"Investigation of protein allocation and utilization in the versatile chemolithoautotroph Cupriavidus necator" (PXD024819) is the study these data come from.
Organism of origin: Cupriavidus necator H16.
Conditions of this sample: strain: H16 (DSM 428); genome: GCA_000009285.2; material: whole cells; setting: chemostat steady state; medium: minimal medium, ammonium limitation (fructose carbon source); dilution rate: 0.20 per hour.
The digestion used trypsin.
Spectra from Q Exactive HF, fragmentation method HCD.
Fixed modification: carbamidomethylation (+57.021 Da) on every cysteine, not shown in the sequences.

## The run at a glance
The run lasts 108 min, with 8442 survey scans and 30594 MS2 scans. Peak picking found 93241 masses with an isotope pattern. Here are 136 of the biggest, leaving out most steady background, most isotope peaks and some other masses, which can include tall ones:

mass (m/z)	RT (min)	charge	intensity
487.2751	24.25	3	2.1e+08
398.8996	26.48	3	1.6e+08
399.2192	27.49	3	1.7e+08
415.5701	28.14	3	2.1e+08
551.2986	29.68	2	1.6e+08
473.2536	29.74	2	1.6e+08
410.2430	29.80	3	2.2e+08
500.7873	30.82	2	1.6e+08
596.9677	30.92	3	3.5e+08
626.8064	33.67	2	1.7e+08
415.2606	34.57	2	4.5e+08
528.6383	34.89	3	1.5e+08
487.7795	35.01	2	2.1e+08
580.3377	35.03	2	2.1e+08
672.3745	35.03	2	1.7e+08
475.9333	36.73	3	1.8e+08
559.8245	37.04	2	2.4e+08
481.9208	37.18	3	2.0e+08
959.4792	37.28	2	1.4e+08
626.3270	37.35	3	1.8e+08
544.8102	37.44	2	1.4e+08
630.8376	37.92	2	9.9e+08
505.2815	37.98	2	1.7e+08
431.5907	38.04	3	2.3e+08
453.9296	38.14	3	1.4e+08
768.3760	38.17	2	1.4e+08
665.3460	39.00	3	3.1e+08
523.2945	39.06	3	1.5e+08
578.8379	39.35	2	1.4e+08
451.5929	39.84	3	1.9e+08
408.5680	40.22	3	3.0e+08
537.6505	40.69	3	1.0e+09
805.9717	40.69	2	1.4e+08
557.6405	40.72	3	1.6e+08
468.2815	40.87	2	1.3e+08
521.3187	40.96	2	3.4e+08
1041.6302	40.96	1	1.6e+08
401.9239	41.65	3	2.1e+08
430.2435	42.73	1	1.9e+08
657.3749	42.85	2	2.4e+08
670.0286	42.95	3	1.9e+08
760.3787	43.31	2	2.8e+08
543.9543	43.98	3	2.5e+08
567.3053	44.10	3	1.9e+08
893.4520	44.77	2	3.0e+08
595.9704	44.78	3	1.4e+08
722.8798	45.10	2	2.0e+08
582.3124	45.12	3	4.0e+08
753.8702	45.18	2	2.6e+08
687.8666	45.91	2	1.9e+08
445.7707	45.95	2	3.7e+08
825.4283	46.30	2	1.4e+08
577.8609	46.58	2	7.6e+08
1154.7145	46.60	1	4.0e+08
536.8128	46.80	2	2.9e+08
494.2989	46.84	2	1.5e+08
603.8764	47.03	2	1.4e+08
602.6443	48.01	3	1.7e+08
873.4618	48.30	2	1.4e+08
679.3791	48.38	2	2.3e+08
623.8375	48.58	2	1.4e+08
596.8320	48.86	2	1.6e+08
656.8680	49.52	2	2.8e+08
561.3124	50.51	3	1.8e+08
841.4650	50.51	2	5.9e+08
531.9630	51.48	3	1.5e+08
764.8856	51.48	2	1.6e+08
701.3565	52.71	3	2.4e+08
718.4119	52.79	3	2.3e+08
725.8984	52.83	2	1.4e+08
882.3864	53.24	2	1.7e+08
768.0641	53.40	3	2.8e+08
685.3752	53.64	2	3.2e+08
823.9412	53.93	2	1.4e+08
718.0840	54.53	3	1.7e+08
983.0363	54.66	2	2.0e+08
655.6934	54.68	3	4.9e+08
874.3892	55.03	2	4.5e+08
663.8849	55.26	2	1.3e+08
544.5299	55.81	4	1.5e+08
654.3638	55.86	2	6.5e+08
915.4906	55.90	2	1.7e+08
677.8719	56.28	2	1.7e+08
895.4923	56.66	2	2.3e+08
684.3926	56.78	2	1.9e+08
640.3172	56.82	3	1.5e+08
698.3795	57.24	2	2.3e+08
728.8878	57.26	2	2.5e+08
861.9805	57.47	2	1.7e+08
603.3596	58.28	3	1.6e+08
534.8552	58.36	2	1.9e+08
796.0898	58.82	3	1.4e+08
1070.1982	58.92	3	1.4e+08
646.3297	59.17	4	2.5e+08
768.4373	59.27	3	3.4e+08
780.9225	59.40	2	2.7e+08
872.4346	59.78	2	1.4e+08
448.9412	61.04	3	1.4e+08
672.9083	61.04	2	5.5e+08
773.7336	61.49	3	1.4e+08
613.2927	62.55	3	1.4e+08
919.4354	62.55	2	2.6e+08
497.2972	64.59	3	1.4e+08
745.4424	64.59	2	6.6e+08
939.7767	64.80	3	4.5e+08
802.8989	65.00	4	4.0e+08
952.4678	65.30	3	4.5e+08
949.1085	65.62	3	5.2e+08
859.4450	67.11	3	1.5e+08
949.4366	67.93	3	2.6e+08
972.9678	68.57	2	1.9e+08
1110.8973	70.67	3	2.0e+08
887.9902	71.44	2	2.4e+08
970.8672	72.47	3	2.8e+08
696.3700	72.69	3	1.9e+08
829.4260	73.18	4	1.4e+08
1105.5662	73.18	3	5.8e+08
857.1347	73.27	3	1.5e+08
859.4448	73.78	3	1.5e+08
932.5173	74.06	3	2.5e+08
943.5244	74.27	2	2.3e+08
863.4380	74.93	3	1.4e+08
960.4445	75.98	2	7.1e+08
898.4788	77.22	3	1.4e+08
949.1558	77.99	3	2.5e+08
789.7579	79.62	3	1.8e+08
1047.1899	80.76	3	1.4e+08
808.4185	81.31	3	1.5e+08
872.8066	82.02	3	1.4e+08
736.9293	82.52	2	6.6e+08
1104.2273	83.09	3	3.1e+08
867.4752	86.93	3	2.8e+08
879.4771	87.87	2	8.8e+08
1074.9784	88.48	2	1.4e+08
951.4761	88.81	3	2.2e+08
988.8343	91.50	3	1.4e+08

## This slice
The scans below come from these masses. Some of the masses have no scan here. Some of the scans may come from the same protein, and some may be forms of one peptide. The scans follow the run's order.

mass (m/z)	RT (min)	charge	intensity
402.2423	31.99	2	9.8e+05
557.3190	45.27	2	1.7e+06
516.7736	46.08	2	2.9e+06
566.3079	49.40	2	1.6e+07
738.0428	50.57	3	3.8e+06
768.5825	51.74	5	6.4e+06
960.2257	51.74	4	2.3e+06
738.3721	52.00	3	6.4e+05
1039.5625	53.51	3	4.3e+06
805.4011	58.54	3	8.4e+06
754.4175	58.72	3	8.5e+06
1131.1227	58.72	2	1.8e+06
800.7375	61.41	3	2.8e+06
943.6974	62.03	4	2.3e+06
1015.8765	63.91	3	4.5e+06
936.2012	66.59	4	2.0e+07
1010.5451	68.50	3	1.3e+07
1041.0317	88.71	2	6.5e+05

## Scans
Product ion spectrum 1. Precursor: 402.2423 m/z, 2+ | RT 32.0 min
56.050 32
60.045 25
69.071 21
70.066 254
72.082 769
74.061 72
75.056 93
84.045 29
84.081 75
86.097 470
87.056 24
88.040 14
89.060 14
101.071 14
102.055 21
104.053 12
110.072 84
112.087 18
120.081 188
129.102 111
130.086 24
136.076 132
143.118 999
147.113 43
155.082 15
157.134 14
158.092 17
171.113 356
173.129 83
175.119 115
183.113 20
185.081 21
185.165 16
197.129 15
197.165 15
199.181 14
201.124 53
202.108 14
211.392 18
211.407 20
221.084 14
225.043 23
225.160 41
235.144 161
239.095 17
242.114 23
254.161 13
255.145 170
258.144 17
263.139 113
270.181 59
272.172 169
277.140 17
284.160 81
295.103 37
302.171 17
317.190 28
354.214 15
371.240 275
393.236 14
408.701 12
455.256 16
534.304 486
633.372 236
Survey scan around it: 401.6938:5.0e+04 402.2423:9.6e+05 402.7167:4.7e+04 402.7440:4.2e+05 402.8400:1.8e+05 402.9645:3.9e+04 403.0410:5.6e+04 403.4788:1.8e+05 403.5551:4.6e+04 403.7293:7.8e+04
Fragment ions:
175.119 → y1 +R
272.172 → y2 +P
371.240 → y3 +V
534.304 → y4 +Y
633.372 → y5 +V
317.190 → y5++
171.113 → b2 +GI
270.181 → b3 +V
158.092 → y1-NH3
254.161 → y2-H2O
255.145 → y2-NH3
354.214 → y3-NH3
143.118 → a2
393.236 → precursor-H2O++
197.129 → internal VP
235.144 → internal VY-CO
263.139 → internal VY
70.066 → P immonium
72.082 → V immonium
86.097 → L/I immonium
112.087 → R-NH3 immonium
136.076 → Y immonium
Shortlist: {"GIVYVPR": 0.99}

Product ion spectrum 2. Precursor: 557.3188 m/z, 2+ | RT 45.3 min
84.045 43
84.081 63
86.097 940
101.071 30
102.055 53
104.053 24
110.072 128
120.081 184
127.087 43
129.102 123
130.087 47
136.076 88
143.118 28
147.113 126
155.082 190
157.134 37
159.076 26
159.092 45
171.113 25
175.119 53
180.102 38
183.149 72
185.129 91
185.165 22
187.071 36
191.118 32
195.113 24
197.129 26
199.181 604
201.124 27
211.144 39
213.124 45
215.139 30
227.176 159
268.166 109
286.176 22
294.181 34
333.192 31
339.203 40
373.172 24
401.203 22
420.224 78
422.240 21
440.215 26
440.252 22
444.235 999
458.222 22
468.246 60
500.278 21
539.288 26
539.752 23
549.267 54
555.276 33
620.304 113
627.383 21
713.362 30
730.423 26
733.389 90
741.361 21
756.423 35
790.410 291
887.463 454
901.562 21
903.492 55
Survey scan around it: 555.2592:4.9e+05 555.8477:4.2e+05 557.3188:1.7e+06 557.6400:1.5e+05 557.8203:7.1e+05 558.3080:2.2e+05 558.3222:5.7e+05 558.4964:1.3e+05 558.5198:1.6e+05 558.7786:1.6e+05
Fragment ions:
147.113 → y1 +K
333.192 → y2 +W
420.224 → y3 +S
549.267 → y4 +E
620.304 → y5 +A
733.389 → y6 +L
790.410 → y7 +G
887.463 → y8 +P
444.235 → y8++
227.176 → b2 +II
129.102 → y1-H2O
130.087 → y1-NH3
199.181 → a2
127.087 → internal PG-CO
143.118 → internal GL-CO
155.082 → internal PG
157.134 → internal LA-CO
171.113 → internal GL
183.149 → internal IP-CO
185.129 → internal LA
211.144 → internal IP
268.166 → internal IPG
339.203 → internal PGLA
401.203 → internal LAES
468.246 → internal PGLAE
555.276 → internal PGLAES
84.045 → E-H2O immonium
84.081 → K-NH3 immonium
86.097 → L/I immonium
102.055 → E immonium
159.092 → W immonium
Shortlist: {"IIPGLAESWK": 0.99}

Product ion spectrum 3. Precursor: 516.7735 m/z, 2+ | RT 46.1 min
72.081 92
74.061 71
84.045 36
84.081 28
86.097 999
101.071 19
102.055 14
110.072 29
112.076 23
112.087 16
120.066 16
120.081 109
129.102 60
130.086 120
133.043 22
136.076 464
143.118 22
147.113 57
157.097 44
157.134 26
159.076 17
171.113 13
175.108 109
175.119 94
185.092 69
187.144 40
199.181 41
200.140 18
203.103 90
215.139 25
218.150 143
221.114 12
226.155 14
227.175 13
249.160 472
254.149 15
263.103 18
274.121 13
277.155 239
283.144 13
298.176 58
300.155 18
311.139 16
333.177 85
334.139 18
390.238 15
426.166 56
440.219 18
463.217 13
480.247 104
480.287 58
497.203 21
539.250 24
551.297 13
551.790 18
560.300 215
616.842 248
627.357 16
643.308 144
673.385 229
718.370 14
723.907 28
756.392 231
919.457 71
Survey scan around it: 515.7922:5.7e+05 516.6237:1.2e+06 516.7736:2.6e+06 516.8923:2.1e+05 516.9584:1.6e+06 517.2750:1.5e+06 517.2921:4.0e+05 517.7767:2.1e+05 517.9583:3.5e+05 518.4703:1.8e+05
Fragment ions:
147.113 → y1 +K
218.150 → y2 +A
333.177 → y3 +D
480.247 → y4 +F
643.308 → y5 +Y
756.392 → y6 +L
919.457 → y7 +Y
277.155 → b2 +IY
390.238 → b3 +L
129.102 → y1-H2O
130.086 → y1-NH3
200.140 → y2-H2O
463.217 → y4-NH3
249.160 → a2
263.103 → internal FD
283.144 → internal YF-CO
311.139 → internal YF
334.139 → internal FDA
426.166 → internal YFD
440.219 → internal YLY
497.203 → internal YFDA
539.250 → internal LYFD
84.081 → K-NH3 immonium
86.097 → L/I immonium
120.081 → F immonium
136.076 → Y immonium
Shortlist: {"IYLYFDAK": 0.99}

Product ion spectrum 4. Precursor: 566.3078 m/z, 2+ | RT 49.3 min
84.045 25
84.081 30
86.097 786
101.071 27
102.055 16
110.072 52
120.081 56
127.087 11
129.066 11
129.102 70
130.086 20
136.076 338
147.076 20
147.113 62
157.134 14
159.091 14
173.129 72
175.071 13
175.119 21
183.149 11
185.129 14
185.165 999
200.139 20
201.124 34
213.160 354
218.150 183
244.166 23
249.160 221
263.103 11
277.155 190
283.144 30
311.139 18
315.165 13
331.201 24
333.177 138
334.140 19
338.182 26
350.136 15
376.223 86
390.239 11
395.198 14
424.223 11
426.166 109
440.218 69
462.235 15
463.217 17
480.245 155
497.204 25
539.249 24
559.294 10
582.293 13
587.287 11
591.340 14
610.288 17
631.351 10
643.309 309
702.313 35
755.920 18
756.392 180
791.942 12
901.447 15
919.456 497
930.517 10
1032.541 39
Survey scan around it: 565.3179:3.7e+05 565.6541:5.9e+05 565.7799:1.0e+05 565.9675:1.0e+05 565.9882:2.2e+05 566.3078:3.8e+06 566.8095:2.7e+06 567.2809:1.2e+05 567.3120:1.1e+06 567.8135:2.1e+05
Compared with scan 3, this peptide measures about 99.07 Da heavier. The peaks in common include scan 3's y1, y2, y3, y4, y5, y6 and y7. Shifted by that mass: scan 3's b2 to 376.223 (b3 here).
Fragment ions:
147.113 → y1 +K
218.150 → y2 +A
333.177 → y3 +D
480.245 → y4 +F
643.309 → y5 +Y
756.392 → y6 +L
919.456 → y7 +Y
1032.541 → y8 +I
213.160 → b2 +VI
376.223 → b3 +Y
129.102 → y1-H2O
130.086 → y1-NH3
200.139 → y2-H2O
201.124 → y2-NH3
315.165 → y3-H2O
462.235 → y4-H2O
463.217 → y4-NH3
901.447 → y7-H2O
185.165 → a2
249.160 → internal IY-CO
263.103 → internal FD
277.155 → internal IY
283.144 → internal YF-CO
311.139 → internal YF
334.140 → internal FDA
390.239 → internal IYL
424.223 → internal LYF
426.166 → internal YFD
440.218 → internal YLY
497.204 → internal YFDA
539.249 → internal LYFD
587.287 → internal YLYF
84.081 → K-NH3 immonium
86.097 → L/I immonium
120.081 → F immonium
136.076 → Y immonium
Shortlist: {"VIYLYFDAK": 0.99}

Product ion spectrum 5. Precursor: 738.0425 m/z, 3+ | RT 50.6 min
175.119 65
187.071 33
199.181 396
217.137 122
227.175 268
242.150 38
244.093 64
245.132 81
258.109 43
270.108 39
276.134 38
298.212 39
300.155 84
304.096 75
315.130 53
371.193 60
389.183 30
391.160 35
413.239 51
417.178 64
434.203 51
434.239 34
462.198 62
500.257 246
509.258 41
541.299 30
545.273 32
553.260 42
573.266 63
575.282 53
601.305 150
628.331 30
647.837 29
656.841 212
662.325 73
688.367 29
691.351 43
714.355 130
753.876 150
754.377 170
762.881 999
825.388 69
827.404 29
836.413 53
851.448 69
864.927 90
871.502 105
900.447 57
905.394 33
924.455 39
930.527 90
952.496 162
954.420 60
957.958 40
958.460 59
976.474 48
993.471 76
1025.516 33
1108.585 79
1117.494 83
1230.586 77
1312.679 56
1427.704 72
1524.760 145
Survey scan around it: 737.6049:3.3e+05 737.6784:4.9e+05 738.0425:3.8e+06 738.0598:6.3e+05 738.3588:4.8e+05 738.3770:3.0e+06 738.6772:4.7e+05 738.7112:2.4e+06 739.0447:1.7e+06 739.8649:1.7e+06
Fragment ions:
175.119 → y1 +R
500.257 → y4 +PNN
601.305 → y5 +T
851.448 → y7 +LH
952.496 → y8 +T
1108.585 → y10 +GV
628.331 → y11++ +F
1312.679 → y12 +G
656.841 → y12++
1427.704 → y13 +N[Deamidated]
714.355 → y13++
1524.760 → y14 +P
762.881 → y14++
836.413 → y15++ +F
864.927 → y16++ +G
957.958 → y18++ +DA
993.471 → y19++ +A
227.175 → b2 +LL
298.212 → b3 +A
413.239 → b4 +D
541.299 → b6 +AG
688.367 → b7 +F
900.447 → b9 +PN[Deamidated]
647.837 → y12-H2O++
753.876 → y14-H2O++
827.404 → y15-H2O++
199.181 → a2
187.071 → internal AD
244.093 → internal DAG
258.109 → internal ADA
270.108 → internal PN[Deamidated]G
276.134 → internal AGF
300.155 → internal LAD
315.130 → internal ADAG
371.193 → internal LADA
391.160 → internal DAGF
417.178 → internal GFPN[Deamidated]
573.266 → internal PN[Deamidated]GFGV
754.377 → y14-H2O++ isotope
958.460 → y18++ isotope
Shortlist: {"LLADAGFPN[Deamidated]GFGVTLHTPNNR": 0.99}

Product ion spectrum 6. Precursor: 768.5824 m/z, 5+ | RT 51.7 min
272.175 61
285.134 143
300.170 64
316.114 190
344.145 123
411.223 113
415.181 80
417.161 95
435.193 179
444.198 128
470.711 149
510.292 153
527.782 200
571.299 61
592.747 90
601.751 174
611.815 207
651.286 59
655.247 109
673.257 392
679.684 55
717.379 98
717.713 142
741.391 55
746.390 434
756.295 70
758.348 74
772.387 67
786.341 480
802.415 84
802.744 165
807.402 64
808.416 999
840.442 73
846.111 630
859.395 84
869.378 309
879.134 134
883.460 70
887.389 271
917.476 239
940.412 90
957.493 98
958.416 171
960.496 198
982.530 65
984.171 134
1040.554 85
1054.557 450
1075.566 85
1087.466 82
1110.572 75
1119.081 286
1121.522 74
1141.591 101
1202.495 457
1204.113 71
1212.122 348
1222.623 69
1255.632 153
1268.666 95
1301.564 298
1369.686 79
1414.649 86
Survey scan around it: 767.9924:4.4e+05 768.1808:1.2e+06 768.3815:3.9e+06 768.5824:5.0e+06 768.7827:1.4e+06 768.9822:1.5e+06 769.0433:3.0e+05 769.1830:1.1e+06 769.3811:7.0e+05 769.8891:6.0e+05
Fragment ions:
411.223 → y3 +YTK
510.292 → y4 +V
772.387 → y6 +FD
1054.557 → y9 +PGK
527.782 → y9++
1141.591 → y10 +S
571.299 → y10++
1255.632 → y11 +N
883.460 → y16++
679.684 → y18+++ +DR
1075.566 → y19++ +L
717.379 → y19+++
1119.081 → y20++ +S
746.390 → y20+++
1212.122 → y21++ +W
808.416 → y21+++
1268.666 → y22++ +I
846.111 → y22+++
879.134 → y23+++ +V
917.476 → y24+++ +D
960.496 → y25+++ +E
984.171 → y26+++ +A
285.134 → b2 +FH
673.257 → b6
786.341 → b7 +L
887.389 → b8 +T
444.198 → b8++
1087.466 → b10 +AE
1202.495 → b11 +D
601.751 → b11++
1301.564 → b12 +V
651.286 → b12++
1414.649 → b13 +I
1110.572 → y20-NH3++
655.247 → b6-H2O
869.378 → b8-H2O
435.193 → b8-H2O++
940.412 → b9-H2O
470.711 → b9-H2O++
592.747 → b11-H2O++
758.348 → a7
859.395 → a8
272.175 → internal IW-CO
300.170 → internal IW
316.114 → internal AED
344.145 → internal EDV
415.181 → internal AEDV
417.161 → internal TAED
717.713 → y19+++ isotope
Shortlist: {"FHDGSELTAEDVIWSLDRPATIQNSPGKFDVYTK via the M+2 peak": 0.99}

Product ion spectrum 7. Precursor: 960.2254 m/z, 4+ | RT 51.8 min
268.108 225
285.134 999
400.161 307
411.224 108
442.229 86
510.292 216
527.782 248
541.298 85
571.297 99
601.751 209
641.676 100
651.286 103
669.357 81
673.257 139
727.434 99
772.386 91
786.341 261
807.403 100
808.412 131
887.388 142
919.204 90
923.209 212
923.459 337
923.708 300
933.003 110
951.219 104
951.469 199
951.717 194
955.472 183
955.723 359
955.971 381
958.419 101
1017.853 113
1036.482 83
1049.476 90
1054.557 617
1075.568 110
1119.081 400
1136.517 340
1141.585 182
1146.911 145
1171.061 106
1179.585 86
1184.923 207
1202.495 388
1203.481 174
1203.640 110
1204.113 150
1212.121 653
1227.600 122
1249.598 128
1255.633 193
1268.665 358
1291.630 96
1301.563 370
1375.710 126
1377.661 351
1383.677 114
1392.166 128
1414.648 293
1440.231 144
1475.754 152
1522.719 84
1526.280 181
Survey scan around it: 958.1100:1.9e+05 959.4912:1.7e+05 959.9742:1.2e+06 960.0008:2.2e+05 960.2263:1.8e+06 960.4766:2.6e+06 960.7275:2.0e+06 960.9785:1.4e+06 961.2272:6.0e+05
Fragment ions:
411.224 → y3 +YTK
510.292 → y4 +V
772.386 → y6 +FD
1054.557 → y9 +PGK
527.782 → y9++
1141.585 → y10 +S
571.297 → y10++
1255.633 → y11 +N
1383.677 → y12 +Q
1075.568 → y19++
1119.081 → y20++ +S
1212.121 → y21++ +W
808.412 → y21+++
1268.665 → y22++ +I
1375.710 → y24++ +DV
1440.231 → y25++ +E
1475.754 → y26++ +A
1526.280 → y27++ +T
1017.853 → y27+++
1184.923 → y32+++
923.209 → y33++++ +H
285.134 → b2 +FH
400.161 → b3 +D
673.257 → b6 +GSE
786.341 → b7 +L
887.388 → b8 +T
958.419 → b9 +A
1202.495 → b11 +ED
601.751 → b11++
1301.563 → b12 +V
651.286 → b12++
1414.648 → b13 +I
1036.482 → b18++
1171.061 → b21++ +PAT
1227.600 → b22++ +I
1291.630 → b23++ +Q
1392.166 → b25++ +NS
442.229 → y7-NH3++
955.472 → precursor-H2O++++
955.723 → precursor-NH3++++
923.459 → y33++++ isotope
923.708 → y33++++ 2nd isotope
955.971 → precursor-NH3++++ isotope
Shortlist: {"FHDGSELTAEDVIWSLDRPATIQNSPGKFDVYTK via the M+1 peak": 0.99}

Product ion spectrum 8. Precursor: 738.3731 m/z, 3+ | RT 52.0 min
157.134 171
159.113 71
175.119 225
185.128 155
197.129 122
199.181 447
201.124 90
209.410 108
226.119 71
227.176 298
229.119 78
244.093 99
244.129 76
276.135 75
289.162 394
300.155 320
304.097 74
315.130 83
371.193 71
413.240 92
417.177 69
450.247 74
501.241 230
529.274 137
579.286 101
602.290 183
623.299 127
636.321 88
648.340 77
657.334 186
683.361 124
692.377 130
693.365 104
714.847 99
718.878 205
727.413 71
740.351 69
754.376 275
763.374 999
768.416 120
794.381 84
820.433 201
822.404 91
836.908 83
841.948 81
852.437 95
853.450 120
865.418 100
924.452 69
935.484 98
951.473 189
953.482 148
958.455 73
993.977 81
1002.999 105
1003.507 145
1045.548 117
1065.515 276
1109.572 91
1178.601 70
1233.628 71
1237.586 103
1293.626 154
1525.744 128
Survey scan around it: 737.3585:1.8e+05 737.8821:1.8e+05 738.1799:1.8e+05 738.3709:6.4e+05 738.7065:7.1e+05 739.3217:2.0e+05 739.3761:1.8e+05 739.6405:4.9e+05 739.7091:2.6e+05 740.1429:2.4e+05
Compared with scan 5, the neutral mass is about 0.99 Da heavier. Shared peaks include that scan's b2, b4 and y1. Shifted by that mass: that scan's y4 to 501.241, y5 to 602.290, y7 to 852.437, y8 to 953.482, y10 to 1109.572.
Fragment ions:
175.119 → y1 +R
289.162 → y2 +N
501.241 → y4 +PN[Deamidated]
602.290 → y5 +T
852.437 → y7 +LH
953.482 → y8 +T
1109.572 → y10 +GV
657.334 → y12++ +GF
714.847 → y13++ +N[Deamidated]
1525.744 → y14 +P
763.374 → y14++
836.908 → y15++ +F
865.418 → y16++ +G
958.455 → y18++ +DA
993.977 → y19++ +A
227.176 → b2 +LL
413.240 → b4 +AD
754.376 → y14-H2O++
199.181 → a2
157.134 → internal LA-CO
185.128 → internal LA
201.124 → internal VT
244.093 → internal DAG
276.135 → internal AGF
300.155 → internal LAD
315.130 → internal ADAG
371.193 → internal LADA
417.177 → internal GFPN[Deamidated]
Shortlist: {"LLADAGFPN[Deamidated]GFGVTLHTPN[Deamidated]NR": 0.95}

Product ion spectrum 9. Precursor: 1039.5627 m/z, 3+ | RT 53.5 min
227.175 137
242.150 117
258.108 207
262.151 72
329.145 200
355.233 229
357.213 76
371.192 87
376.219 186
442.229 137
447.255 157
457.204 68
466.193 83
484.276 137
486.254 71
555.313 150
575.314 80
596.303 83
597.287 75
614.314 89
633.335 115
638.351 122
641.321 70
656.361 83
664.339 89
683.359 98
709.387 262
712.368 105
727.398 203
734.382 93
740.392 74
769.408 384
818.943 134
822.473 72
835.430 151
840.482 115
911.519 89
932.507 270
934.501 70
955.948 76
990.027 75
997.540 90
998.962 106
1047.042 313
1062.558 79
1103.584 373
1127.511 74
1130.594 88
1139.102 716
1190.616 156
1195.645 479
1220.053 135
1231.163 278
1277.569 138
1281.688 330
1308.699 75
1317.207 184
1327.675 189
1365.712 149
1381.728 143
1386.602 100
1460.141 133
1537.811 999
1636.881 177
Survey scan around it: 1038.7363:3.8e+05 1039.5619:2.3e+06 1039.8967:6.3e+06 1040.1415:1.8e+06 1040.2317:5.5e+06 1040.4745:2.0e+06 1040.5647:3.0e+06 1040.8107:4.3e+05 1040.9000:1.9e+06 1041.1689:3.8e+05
Fragment ions:
376.219 → y3 +TQK
447.255 → y4 +A
633.335 → y5 +W
734.382 → y6 +T
835.430 → y7 +T
934.501 → y8 +V
1062.558 → y9 +Q
1190.616 → y10 +Q
1327.675 → y11 +H
664.339 → y11++
1537.811 → y13 +PI
769.408 → y13++
1636.881 → y14 +V
818.943 → y14++
932.507 → y17++ +GGI
990.027 → y18++ +D
1047.042 → y19++ +N
1103.584 → y20++ +I
1139.102 → y21++ +A
1195.645 → y22++ +I
1231.163 → y23++ +A
1281.688 → y24++ +T
1317.207 → y25++ +A
1381.728 → y26++ +E
227.175 → b2 +LL
355.233 → b3 +Q
484.276 → b4 +E
555.313 → b5 +A
656.361 → b6 +T
727.398 → b7 +A
840.482 → b8 +I
911.519 → b9 +A
712.368 → y12-NH3++
1130.594 → y21-NH3++
1308.699 → y25-NH3++
638.351 → b6-H2O
709.387 → b7-H2O
822.473 → b8-H2O
242.150 → internal LQ
258.108 → internal QE
329.145 → internal QEA
357.213 → internal ATAI
371.192 → internal LQE
442.229 → internal LQEA
Shortlist: {"LLQEATAIAINDGGIVPIHQQVTTWATQK": 0.99}

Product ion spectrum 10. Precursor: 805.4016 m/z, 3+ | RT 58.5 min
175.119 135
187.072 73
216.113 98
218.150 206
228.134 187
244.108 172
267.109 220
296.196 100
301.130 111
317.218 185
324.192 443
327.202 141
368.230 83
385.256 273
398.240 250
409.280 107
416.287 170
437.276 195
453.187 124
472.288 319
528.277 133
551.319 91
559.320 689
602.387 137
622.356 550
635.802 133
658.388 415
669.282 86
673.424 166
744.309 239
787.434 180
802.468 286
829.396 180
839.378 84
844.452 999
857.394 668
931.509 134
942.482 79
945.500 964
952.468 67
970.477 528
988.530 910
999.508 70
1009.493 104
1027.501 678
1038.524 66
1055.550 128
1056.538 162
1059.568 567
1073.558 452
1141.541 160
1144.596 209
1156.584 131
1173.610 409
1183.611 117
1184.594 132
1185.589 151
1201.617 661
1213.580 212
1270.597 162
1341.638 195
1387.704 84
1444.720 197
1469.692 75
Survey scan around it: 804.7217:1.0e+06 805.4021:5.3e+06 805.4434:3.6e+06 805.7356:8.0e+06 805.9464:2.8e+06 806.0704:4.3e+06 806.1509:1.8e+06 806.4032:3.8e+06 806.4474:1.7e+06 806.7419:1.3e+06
Fragment ions:
175.119 → y1 +R
385.256 → y3 +PL
472.288 → y4 +S
559.320 → y5 +S
658.388 → y6 +V
787.434 → y7 +E
844.452 → y8 +G
945.500 → y9 +T
1073.558 → y10 +Q
1144.596 → y11 +A
1201.617 → y12 +G
1387.704 → y13 +W
1444.720 → y14 +G
267.109 → b2 +HE
453.187 → b3 +W
744.309 → b6 +SFG
857.394 → b7 +L
970.477 → b8 +L
1027.501 → b9 +G
1213.580 → b10 +W
1270.597 → b11 +G
635.802 → b11++
1341.638 → b12 +A
1469.692 → b13 +Q
368.230 → y3-NH3
228.134 → y4-NH3++
1055.550 → y10-H2O
1056.538 → y10-NH3
528.277 → y10-H2O++
1183.611 → y12-H2O
1184.594 → y12-NH3
669.282 → b5-H2O
839.378 → b7-H2O
952.468 → b8-H2O
1009.493 → b9-H2O
829.396 → a7
942.482 → a8
999.508 → a9
1185.589 → a10
187.072 → internal GE
216.113 → internal GW-CO
244.108 → internal GW
301.130 → internal GWG
Shortlist: {"HEWSFGLLGWGAQTGEVSSPLR": 0.99}

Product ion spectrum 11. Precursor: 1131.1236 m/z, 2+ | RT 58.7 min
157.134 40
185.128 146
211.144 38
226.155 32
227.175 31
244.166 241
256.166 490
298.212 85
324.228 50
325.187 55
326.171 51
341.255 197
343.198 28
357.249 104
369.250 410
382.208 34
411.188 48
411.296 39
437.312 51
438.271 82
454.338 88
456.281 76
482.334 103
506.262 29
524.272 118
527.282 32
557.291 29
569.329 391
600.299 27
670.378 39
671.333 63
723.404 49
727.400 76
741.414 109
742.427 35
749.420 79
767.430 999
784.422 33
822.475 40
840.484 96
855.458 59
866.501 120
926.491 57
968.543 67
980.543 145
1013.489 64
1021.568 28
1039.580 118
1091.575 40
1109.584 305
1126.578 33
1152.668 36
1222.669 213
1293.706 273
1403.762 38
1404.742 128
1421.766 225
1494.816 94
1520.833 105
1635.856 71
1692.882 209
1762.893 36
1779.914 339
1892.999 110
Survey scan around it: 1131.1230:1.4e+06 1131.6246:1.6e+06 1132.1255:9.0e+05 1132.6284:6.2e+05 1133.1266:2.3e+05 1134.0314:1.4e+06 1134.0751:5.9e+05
Fragment ions:
244.166 → y2 +PK
357.249 → y3 +L
569.329 → y5 +PD
670.378 → y6 +T
767.430 → y7 +P
866.501 → y8 +V
980.543 → y9 +N
1109.584 → y10 +E
1222.669 → y11 +I
1293.706 → y12 +A
1421.766 → y13 +Q
1520.833 → y14 +V
1635.856 → y15 +D
1692.882 → y16 +G
1779.914 → y17 +S
1892.999 → y18 +L
185.128 → b2 +LA
256.166 → b3 +A
369.250 → b4 +L
482.334 → b5 +L
741.414 → b8 +SGD
840.484 → b9 +V
968.543 → b10 +Q
1039.580 → b11 +A
1152.668 → b12 +I
1494.816 → b15 +ENV
226.155 → y2-H2O
749.420 → y7-H2O
1091.575 → y10-H2O
1403.762 → y13-H2O
1404.742 → y13-NH3
1762.893 → y17-NH3
723.404 → b8-H2O
822.475 → b9-H2O
1021.568 → b11-H2O
157.134 → a2
341.255 → a4
454.338 → a5
211.144 → internal LP
227.175 → internal LL
298.212 → internal ALL
326.171 → internal PDL
411.188 → internal PTPD
524.272 → internal PTPDL
Shortlist: {"LAALLSGDVQAIENVPTPDLPK": 0.99}

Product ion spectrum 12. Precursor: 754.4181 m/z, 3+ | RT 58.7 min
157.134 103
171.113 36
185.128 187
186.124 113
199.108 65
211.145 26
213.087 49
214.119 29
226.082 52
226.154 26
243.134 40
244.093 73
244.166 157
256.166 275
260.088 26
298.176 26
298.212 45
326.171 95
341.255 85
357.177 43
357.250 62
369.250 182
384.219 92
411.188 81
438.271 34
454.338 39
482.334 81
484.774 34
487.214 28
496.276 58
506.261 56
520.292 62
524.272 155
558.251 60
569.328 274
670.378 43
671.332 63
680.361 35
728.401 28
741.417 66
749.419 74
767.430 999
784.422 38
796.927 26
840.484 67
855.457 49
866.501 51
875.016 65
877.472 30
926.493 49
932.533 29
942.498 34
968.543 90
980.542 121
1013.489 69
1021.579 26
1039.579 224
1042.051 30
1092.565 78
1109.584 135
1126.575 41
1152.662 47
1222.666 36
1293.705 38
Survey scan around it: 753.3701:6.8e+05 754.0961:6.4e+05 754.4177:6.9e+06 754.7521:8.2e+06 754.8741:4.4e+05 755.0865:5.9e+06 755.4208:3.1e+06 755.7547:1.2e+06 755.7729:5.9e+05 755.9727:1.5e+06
The same neutral mass as scan 11, at another charge and at about the same time. The peaks in common include scan 11's y5, y6, y7, y8, y9, y10, y11 and y12.
Fragment ions:
244.166 → y2 +PK
357.250 → y3 +L
569.328 → y5 +PD
670.378 → y6 +T
767.430 → y7 +P
384.219 → y7++
866.501 → y8 +V
980.542 → y9 +N
1109.584 → y10 +E
1222.666 → y11 +I
1293.705 → y12 +A
185.128 → b2 +LA
256.166 → b3 +A
369.250 → b4 +L
482.334 → b5 +L
741.417 → b8 +SGD
840.484 → b9 +V
968.543 → b10 +Q
1039.579 → b11 +A
1152.662 → b12 +I
226.154 → y2-H2O
749.419 → y7-H2O
1092.565 → y10-NH3
157.134 → a2
341.255 → a4
454.338 → a5
171.113 → internal PT-CO
186.124 → internal NV-CO
199.108 → internal PT
211.145 → internal LP
213.087 → internal PD
214.119 → internal NV
226.082 → internal EN-H2O
243.134 → internal IE
244.093 → internal EN
260.088 → internal SGD
298.176 → internal VPT
298.212 → internal ALL
326.171 → internal PDL
357.177 → internal IEN
411.188 → internal PTPD
524.272 → internal PTPDL
Shortlist: {"LAALLSGDVQAIENVPTPDLPK": 0.99}

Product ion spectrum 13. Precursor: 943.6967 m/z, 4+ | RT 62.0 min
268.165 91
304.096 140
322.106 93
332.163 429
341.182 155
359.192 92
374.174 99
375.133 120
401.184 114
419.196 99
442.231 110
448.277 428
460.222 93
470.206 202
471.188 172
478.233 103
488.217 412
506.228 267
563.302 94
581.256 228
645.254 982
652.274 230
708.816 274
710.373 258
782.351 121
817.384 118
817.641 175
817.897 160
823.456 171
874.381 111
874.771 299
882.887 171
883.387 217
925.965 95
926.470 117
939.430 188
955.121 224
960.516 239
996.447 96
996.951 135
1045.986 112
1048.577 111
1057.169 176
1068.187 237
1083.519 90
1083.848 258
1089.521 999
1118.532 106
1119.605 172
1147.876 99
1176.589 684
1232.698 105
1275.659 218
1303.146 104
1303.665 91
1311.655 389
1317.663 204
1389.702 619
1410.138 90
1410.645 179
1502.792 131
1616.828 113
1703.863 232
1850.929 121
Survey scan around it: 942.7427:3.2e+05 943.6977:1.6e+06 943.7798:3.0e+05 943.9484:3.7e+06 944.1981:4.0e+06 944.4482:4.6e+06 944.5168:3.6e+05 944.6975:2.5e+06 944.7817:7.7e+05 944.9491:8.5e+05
Fragment ions:
448.277 → y4
563.302 → y5 +D
710.373 → y6 +F
823.456 → y7 +I
960.516 → y8 +H
1176.589 → y10 +SE
1275.659 → y11 +V
1389.702 → y12 +N
1502.792 → y13 +I
1616.828 → y14 +N
1703.863 → y15 +S
1850.929 → y16 +F
925.965 → y16++
1311.655 → y22++
874.771 → y22+++
1057.169 → y27+++
1089.521 → y28+++ +P
1118.532 → y29+++ +S
332.163 → b3 +LAM[Oxidation]
419.196 → b4 +S
506.228 → b5 +S
1303.146 → y22-NH3++
268.165 → b3-CH4SO
401.184 → b4-H2O
442.231 → b5-CH4SO
488.217 → b5-H2O
478.233 → a5
304.096 → internal M[Oxidation]SS-H2O
322.106 → internal M[Oxidation]SS
645.254 → internal PPTSM[Oxidation]D
926.470 → y16++ isotope
Shortlist: {"LAM[Oxidation]SSPPTSM[Oxidation]DPHFYNLFSNINVSEHIFDSLTK": 0.99}

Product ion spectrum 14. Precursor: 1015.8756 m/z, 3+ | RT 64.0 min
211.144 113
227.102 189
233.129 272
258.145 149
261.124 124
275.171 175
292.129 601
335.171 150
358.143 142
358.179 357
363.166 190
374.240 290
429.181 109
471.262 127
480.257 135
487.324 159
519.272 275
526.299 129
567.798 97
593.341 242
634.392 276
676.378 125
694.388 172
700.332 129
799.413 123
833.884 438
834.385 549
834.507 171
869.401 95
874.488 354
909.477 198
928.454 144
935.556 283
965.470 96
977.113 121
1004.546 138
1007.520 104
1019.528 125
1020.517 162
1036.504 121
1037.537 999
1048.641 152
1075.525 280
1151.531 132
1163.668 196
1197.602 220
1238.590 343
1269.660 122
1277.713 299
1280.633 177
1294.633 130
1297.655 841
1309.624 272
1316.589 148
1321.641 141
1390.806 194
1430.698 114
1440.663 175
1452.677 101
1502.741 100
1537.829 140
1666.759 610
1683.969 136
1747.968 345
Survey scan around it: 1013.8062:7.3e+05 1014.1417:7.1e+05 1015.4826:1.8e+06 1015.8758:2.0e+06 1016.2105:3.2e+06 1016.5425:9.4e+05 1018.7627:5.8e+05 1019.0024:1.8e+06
Fragment ions:
275.171 → y2 +QK
374.240 → y3 +V
487.324 → y4 +I
634.392 → y5 +F
834.507 → y7 +SI
935.556 → y8 +T
1048.641 → y9 +L
1163.668 → y10 +D
1277.713 → y11 +N
1390.806 → y12 +L
1537.829 → y13 +M[Oxidation]
1747.968 → y15 +PL
874.488 → y15++
1004.546 → y17++ +PY
480.257 → b4
593.341 → b5 +L
694.388 → b6 +T
909.477 → b8 +TN
1037.537 → b9 +Q
519.272 → b9++
567.798 → b10++ +P
1297.655 → b11 +Y
258.145 → y2-NH3
1683.969 → y15-CH4SO
676.378 → b6-H2O
1019.528 → b9-H2O
1020.517 → b9-NH3
1280.633 → b11-NH3
1197.602 → b21-NH3++
1269.660 → a11
211.144 → internal PL
233.129 → internal PY-CO
261.124 → internal PY
358.179 → internal PYP
471.262 → internal PYPL
700.332 → internal PLM[Oxidation]LND
Shortlist: {"HTIQLTTNQPYPLM[Oxidation]LNDLTSIFIVQK via the M+1 peak": 0.99}

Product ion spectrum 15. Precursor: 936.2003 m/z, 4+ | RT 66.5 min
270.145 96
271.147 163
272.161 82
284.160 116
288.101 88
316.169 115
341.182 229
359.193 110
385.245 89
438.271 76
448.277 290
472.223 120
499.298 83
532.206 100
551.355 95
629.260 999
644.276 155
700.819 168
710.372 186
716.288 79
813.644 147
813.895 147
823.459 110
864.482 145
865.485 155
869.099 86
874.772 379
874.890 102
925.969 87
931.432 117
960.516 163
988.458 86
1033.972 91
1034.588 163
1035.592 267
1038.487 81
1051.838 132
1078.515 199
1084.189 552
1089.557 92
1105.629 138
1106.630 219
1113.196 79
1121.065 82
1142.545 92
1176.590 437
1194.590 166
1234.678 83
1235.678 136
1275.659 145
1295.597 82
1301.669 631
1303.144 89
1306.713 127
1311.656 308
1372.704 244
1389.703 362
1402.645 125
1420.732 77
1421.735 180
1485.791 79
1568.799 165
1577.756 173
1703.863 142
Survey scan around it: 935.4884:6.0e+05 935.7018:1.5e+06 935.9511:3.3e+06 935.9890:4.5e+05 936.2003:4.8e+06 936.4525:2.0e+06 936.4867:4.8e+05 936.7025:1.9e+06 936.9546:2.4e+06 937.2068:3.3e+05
Fragment ions:
448.277 → y4
710.372 → y6 +FD
823.459 → y7 +I
960.516 → y8 +H
1089.557 → y9 +E
1176.590 → y10 +S
1275.659 → y11 +V
1389.703 → y12 +N
1703.863 → y15 +SNI
925.969 → y16++ +F
1121.065 → y19++ +YNL
1194.590 → y20++ +F
1311.656 → y22++ +PH
874.772 → y22+++
1051.838 → y27+++
1084.189 → y28+++ +P
1113.196 → y29+++ +S
316.169 → b3 +LAM
1303.144 → y22-NH3++
472.223 → b5-H2O
532.206 → internal PTSMD
629.260 → internal PPTSMD
Shortlist: {"LAMSSPPTSMDPHFYNLFSNINVSEHIFDSLTK via the M+2 peak": 0.99}

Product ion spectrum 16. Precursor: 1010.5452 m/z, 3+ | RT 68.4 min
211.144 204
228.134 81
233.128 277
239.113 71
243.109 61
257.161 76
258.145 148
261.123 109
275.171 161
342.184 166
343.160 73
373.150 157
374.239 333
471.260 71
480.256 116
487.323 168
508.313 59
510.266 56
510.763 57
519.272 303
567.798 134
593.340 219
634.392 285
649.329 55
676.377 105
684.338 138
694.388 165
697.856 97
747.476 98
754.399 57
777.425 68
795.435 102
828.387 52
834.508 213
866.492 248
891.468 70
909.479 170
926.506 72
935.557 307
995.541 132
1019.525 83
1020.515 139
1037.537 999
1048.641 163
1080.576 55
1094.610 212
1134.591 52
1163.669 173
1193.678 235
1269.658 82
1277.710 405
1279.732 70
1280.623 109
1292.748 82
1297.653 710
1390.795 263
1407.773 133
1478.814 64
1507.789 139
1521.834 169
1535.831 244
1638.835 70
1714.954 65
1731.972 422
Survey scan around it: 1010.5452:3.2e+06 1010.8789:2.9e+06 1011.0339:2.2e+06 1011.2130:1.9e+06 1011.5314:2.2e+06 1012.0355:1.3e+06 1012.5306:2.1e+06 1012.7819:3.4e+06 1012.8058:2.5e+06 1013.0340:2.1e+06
Fragment ions:
275.171 → y2 +QK
374.239 → y3 +V
487.323 → y4 +I
634.392 → y5 +F
747.476 → y6 +I
834.508 → y7 +S
935.557 → y8 +T
1048.641 → y9 +L
1163.669 → y10 +D
1277.710 → y11 +N
1390.795 → y12 +L
1521.834 → y13 +M
1731.972 → y15 +PL
866.492 → y15++
239.113 → b2 +HT
480.256 → b4 +IQ
593.340 → b5 +L
694.388 → b6 +T
795.435 → b7 +T
909.479 → b8 +N
1037.537 → b9 +Q
519.272 → b9++
1134.591 → b10 +P
567.798 → b10++
1297.653 → b11 +Y
649.329 → b11++
697.856 → b12++ +P
1507.789 → b13 +L
754.399 → b13++
1638.835 → b14 +M
257.161 → y2-H2O
258.145 → y2-NH3
1714.954 → y15-NH3
676.377 → b6-H2O
777.425 → b7-H2O
891.468 → b8-H2O
1019.525 → b9-H2O
1020.515 → b9-NH3
510.266 → b9-H2O++
510.763 → b9-NH3++
1280.623 → b11-NH3
1269.658 → a11
211.144 → internal PL
228.134 → internal LN
233.128 → internal PY-CO
243.109 → internal NQ
261.123 → internal PY
342.184 → internal PLM
343.160 → internal LND
471.260 → internal PYPL
684.338 → internal PLMLND
Shortlist: {"HTIQLTTNQPYPLMLNDLTSIFIVQK via the M+1 peak": 0.99}

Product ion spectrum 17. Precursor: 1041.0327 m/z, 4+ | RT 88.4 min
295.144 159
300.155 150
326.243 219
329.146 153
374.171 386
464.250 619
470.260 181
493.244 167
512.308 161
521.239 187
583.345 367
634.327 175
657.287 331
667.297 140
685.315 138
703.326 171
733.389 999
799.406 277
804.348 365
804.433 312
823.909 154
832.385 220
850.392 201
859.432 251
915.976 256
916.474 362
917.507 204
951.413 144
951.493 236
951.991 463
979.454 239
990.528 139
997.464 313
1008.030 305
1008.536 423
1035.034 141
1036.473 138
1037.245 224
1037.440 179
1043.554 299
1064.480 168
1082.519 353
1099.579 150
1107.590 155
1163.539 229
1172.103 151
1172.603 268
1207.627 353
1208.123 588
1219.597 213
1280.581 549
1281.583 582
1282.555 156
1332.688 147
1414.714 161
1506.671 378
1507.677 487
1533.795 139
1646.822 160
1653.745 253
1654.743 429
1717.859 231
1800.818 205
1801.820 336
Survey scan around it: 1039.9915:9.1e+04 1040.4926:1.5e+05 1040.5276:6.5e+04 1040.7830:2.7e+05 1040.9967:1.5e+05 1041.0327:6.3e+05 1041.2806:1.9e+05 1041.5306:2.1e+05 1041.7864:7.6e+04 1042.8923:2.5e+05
Fragment ions: -
Shortlist: unknown

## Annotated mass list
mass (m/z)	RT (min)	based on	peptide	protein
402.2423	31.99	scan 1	GIVYVPR	ABC transporter substrate-binding protein (Q0K6J9)
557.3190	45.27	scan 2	IIPGLAESWK	ABC transporter substrate-binding protein (Q0K6J9)
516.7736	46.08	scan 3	IYLYFDAK	ABC transporter substrate-binding protein (Q0K6J9)
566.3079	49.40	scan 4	VIYLYFDAK	ABC transporter substrate-binding protein (Q0K6J9)
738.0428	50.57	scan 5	LLADAGFPN[Deamidated]GFGVTLHTPNNR	ABC transporter substrate-binding protein (Q0K6J9)
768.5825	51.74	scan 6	FHDGSELTAEDVIWSLDRPATIQNSPGKFDVYTK via the M+2 peak	ABC transporter substrate-binding protein (Q0K6J9)
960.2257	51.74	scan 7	FHDGSELTAEDVIWSLDRPATIQNSPGKFDVYTK via the M+1 peak	ABC transporter substrate-binding protein (Q0K6J9)
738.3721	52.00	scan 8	LLADAGFPN[Deamidated]GFGVTLHTPN[Deamidated]NR	ABC transporter substrate-binding protein (Q0K6J9)
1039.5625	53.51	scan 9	LLQEATAIAINDGGIVPIHQQVTTWATQK	ABC transporter substrate-binding protein (Q0K6J9)
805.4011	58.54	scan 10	HEWSFGLLGWGAQTGEVSSPLR	ABC transporter substrate-binding protein (Q0K6J9)
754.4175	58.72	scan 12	LAALLSGDVQAIENVPTPDLPK	ABC transporter substrate-binding protein (Q0K6J9)
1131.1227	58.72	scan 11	LAALLSGDVQAIENVPTPDLPK	ABC transporter substrate-binding protein (Q0K6J9)
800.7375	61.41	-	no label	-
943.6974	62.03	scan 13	LAM[Oxidation]SSPPTSM[Oxidation]DPHFYNLFSNINVSEHIFDSLTK	ABC transporter substrate-binding protein (Q0K6J9)
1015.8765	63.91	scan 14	HTIQLTTNQPYPLM[Oxidation]LNDLTSIFIVQK via the M+1 peak	ABC transporter substrate-binding protein (Q0K6J9)
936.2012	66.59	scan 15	LAMSSPPTSMDPHFYNLFSNINVSEHIFDSLTK via the M+2 peak	ABC transporter substrate-binding protein (Q0K6J9)
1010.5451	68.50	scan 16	HTIQLTTNQPYPLMLNDLTSIFIVQK via the M+1 peak	ABC transporter substrate-binding protein (Q0K6J9)
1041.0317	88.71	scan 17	no label	-

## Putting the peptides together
- Scans 1, 2, 3, 4, 5, 6, 7, 8, 9, 10, 11, 12, 13, 14, 15 and 16: 11 peptides of ABC transporter substrate-binding protein (H16_A3298, Q0K6J9). These scans cover residues 34-66, 73-82, 99-132, 143-168, 232-253, 270-278, 356-376, 415-436 and 480-515 of its 528 residues.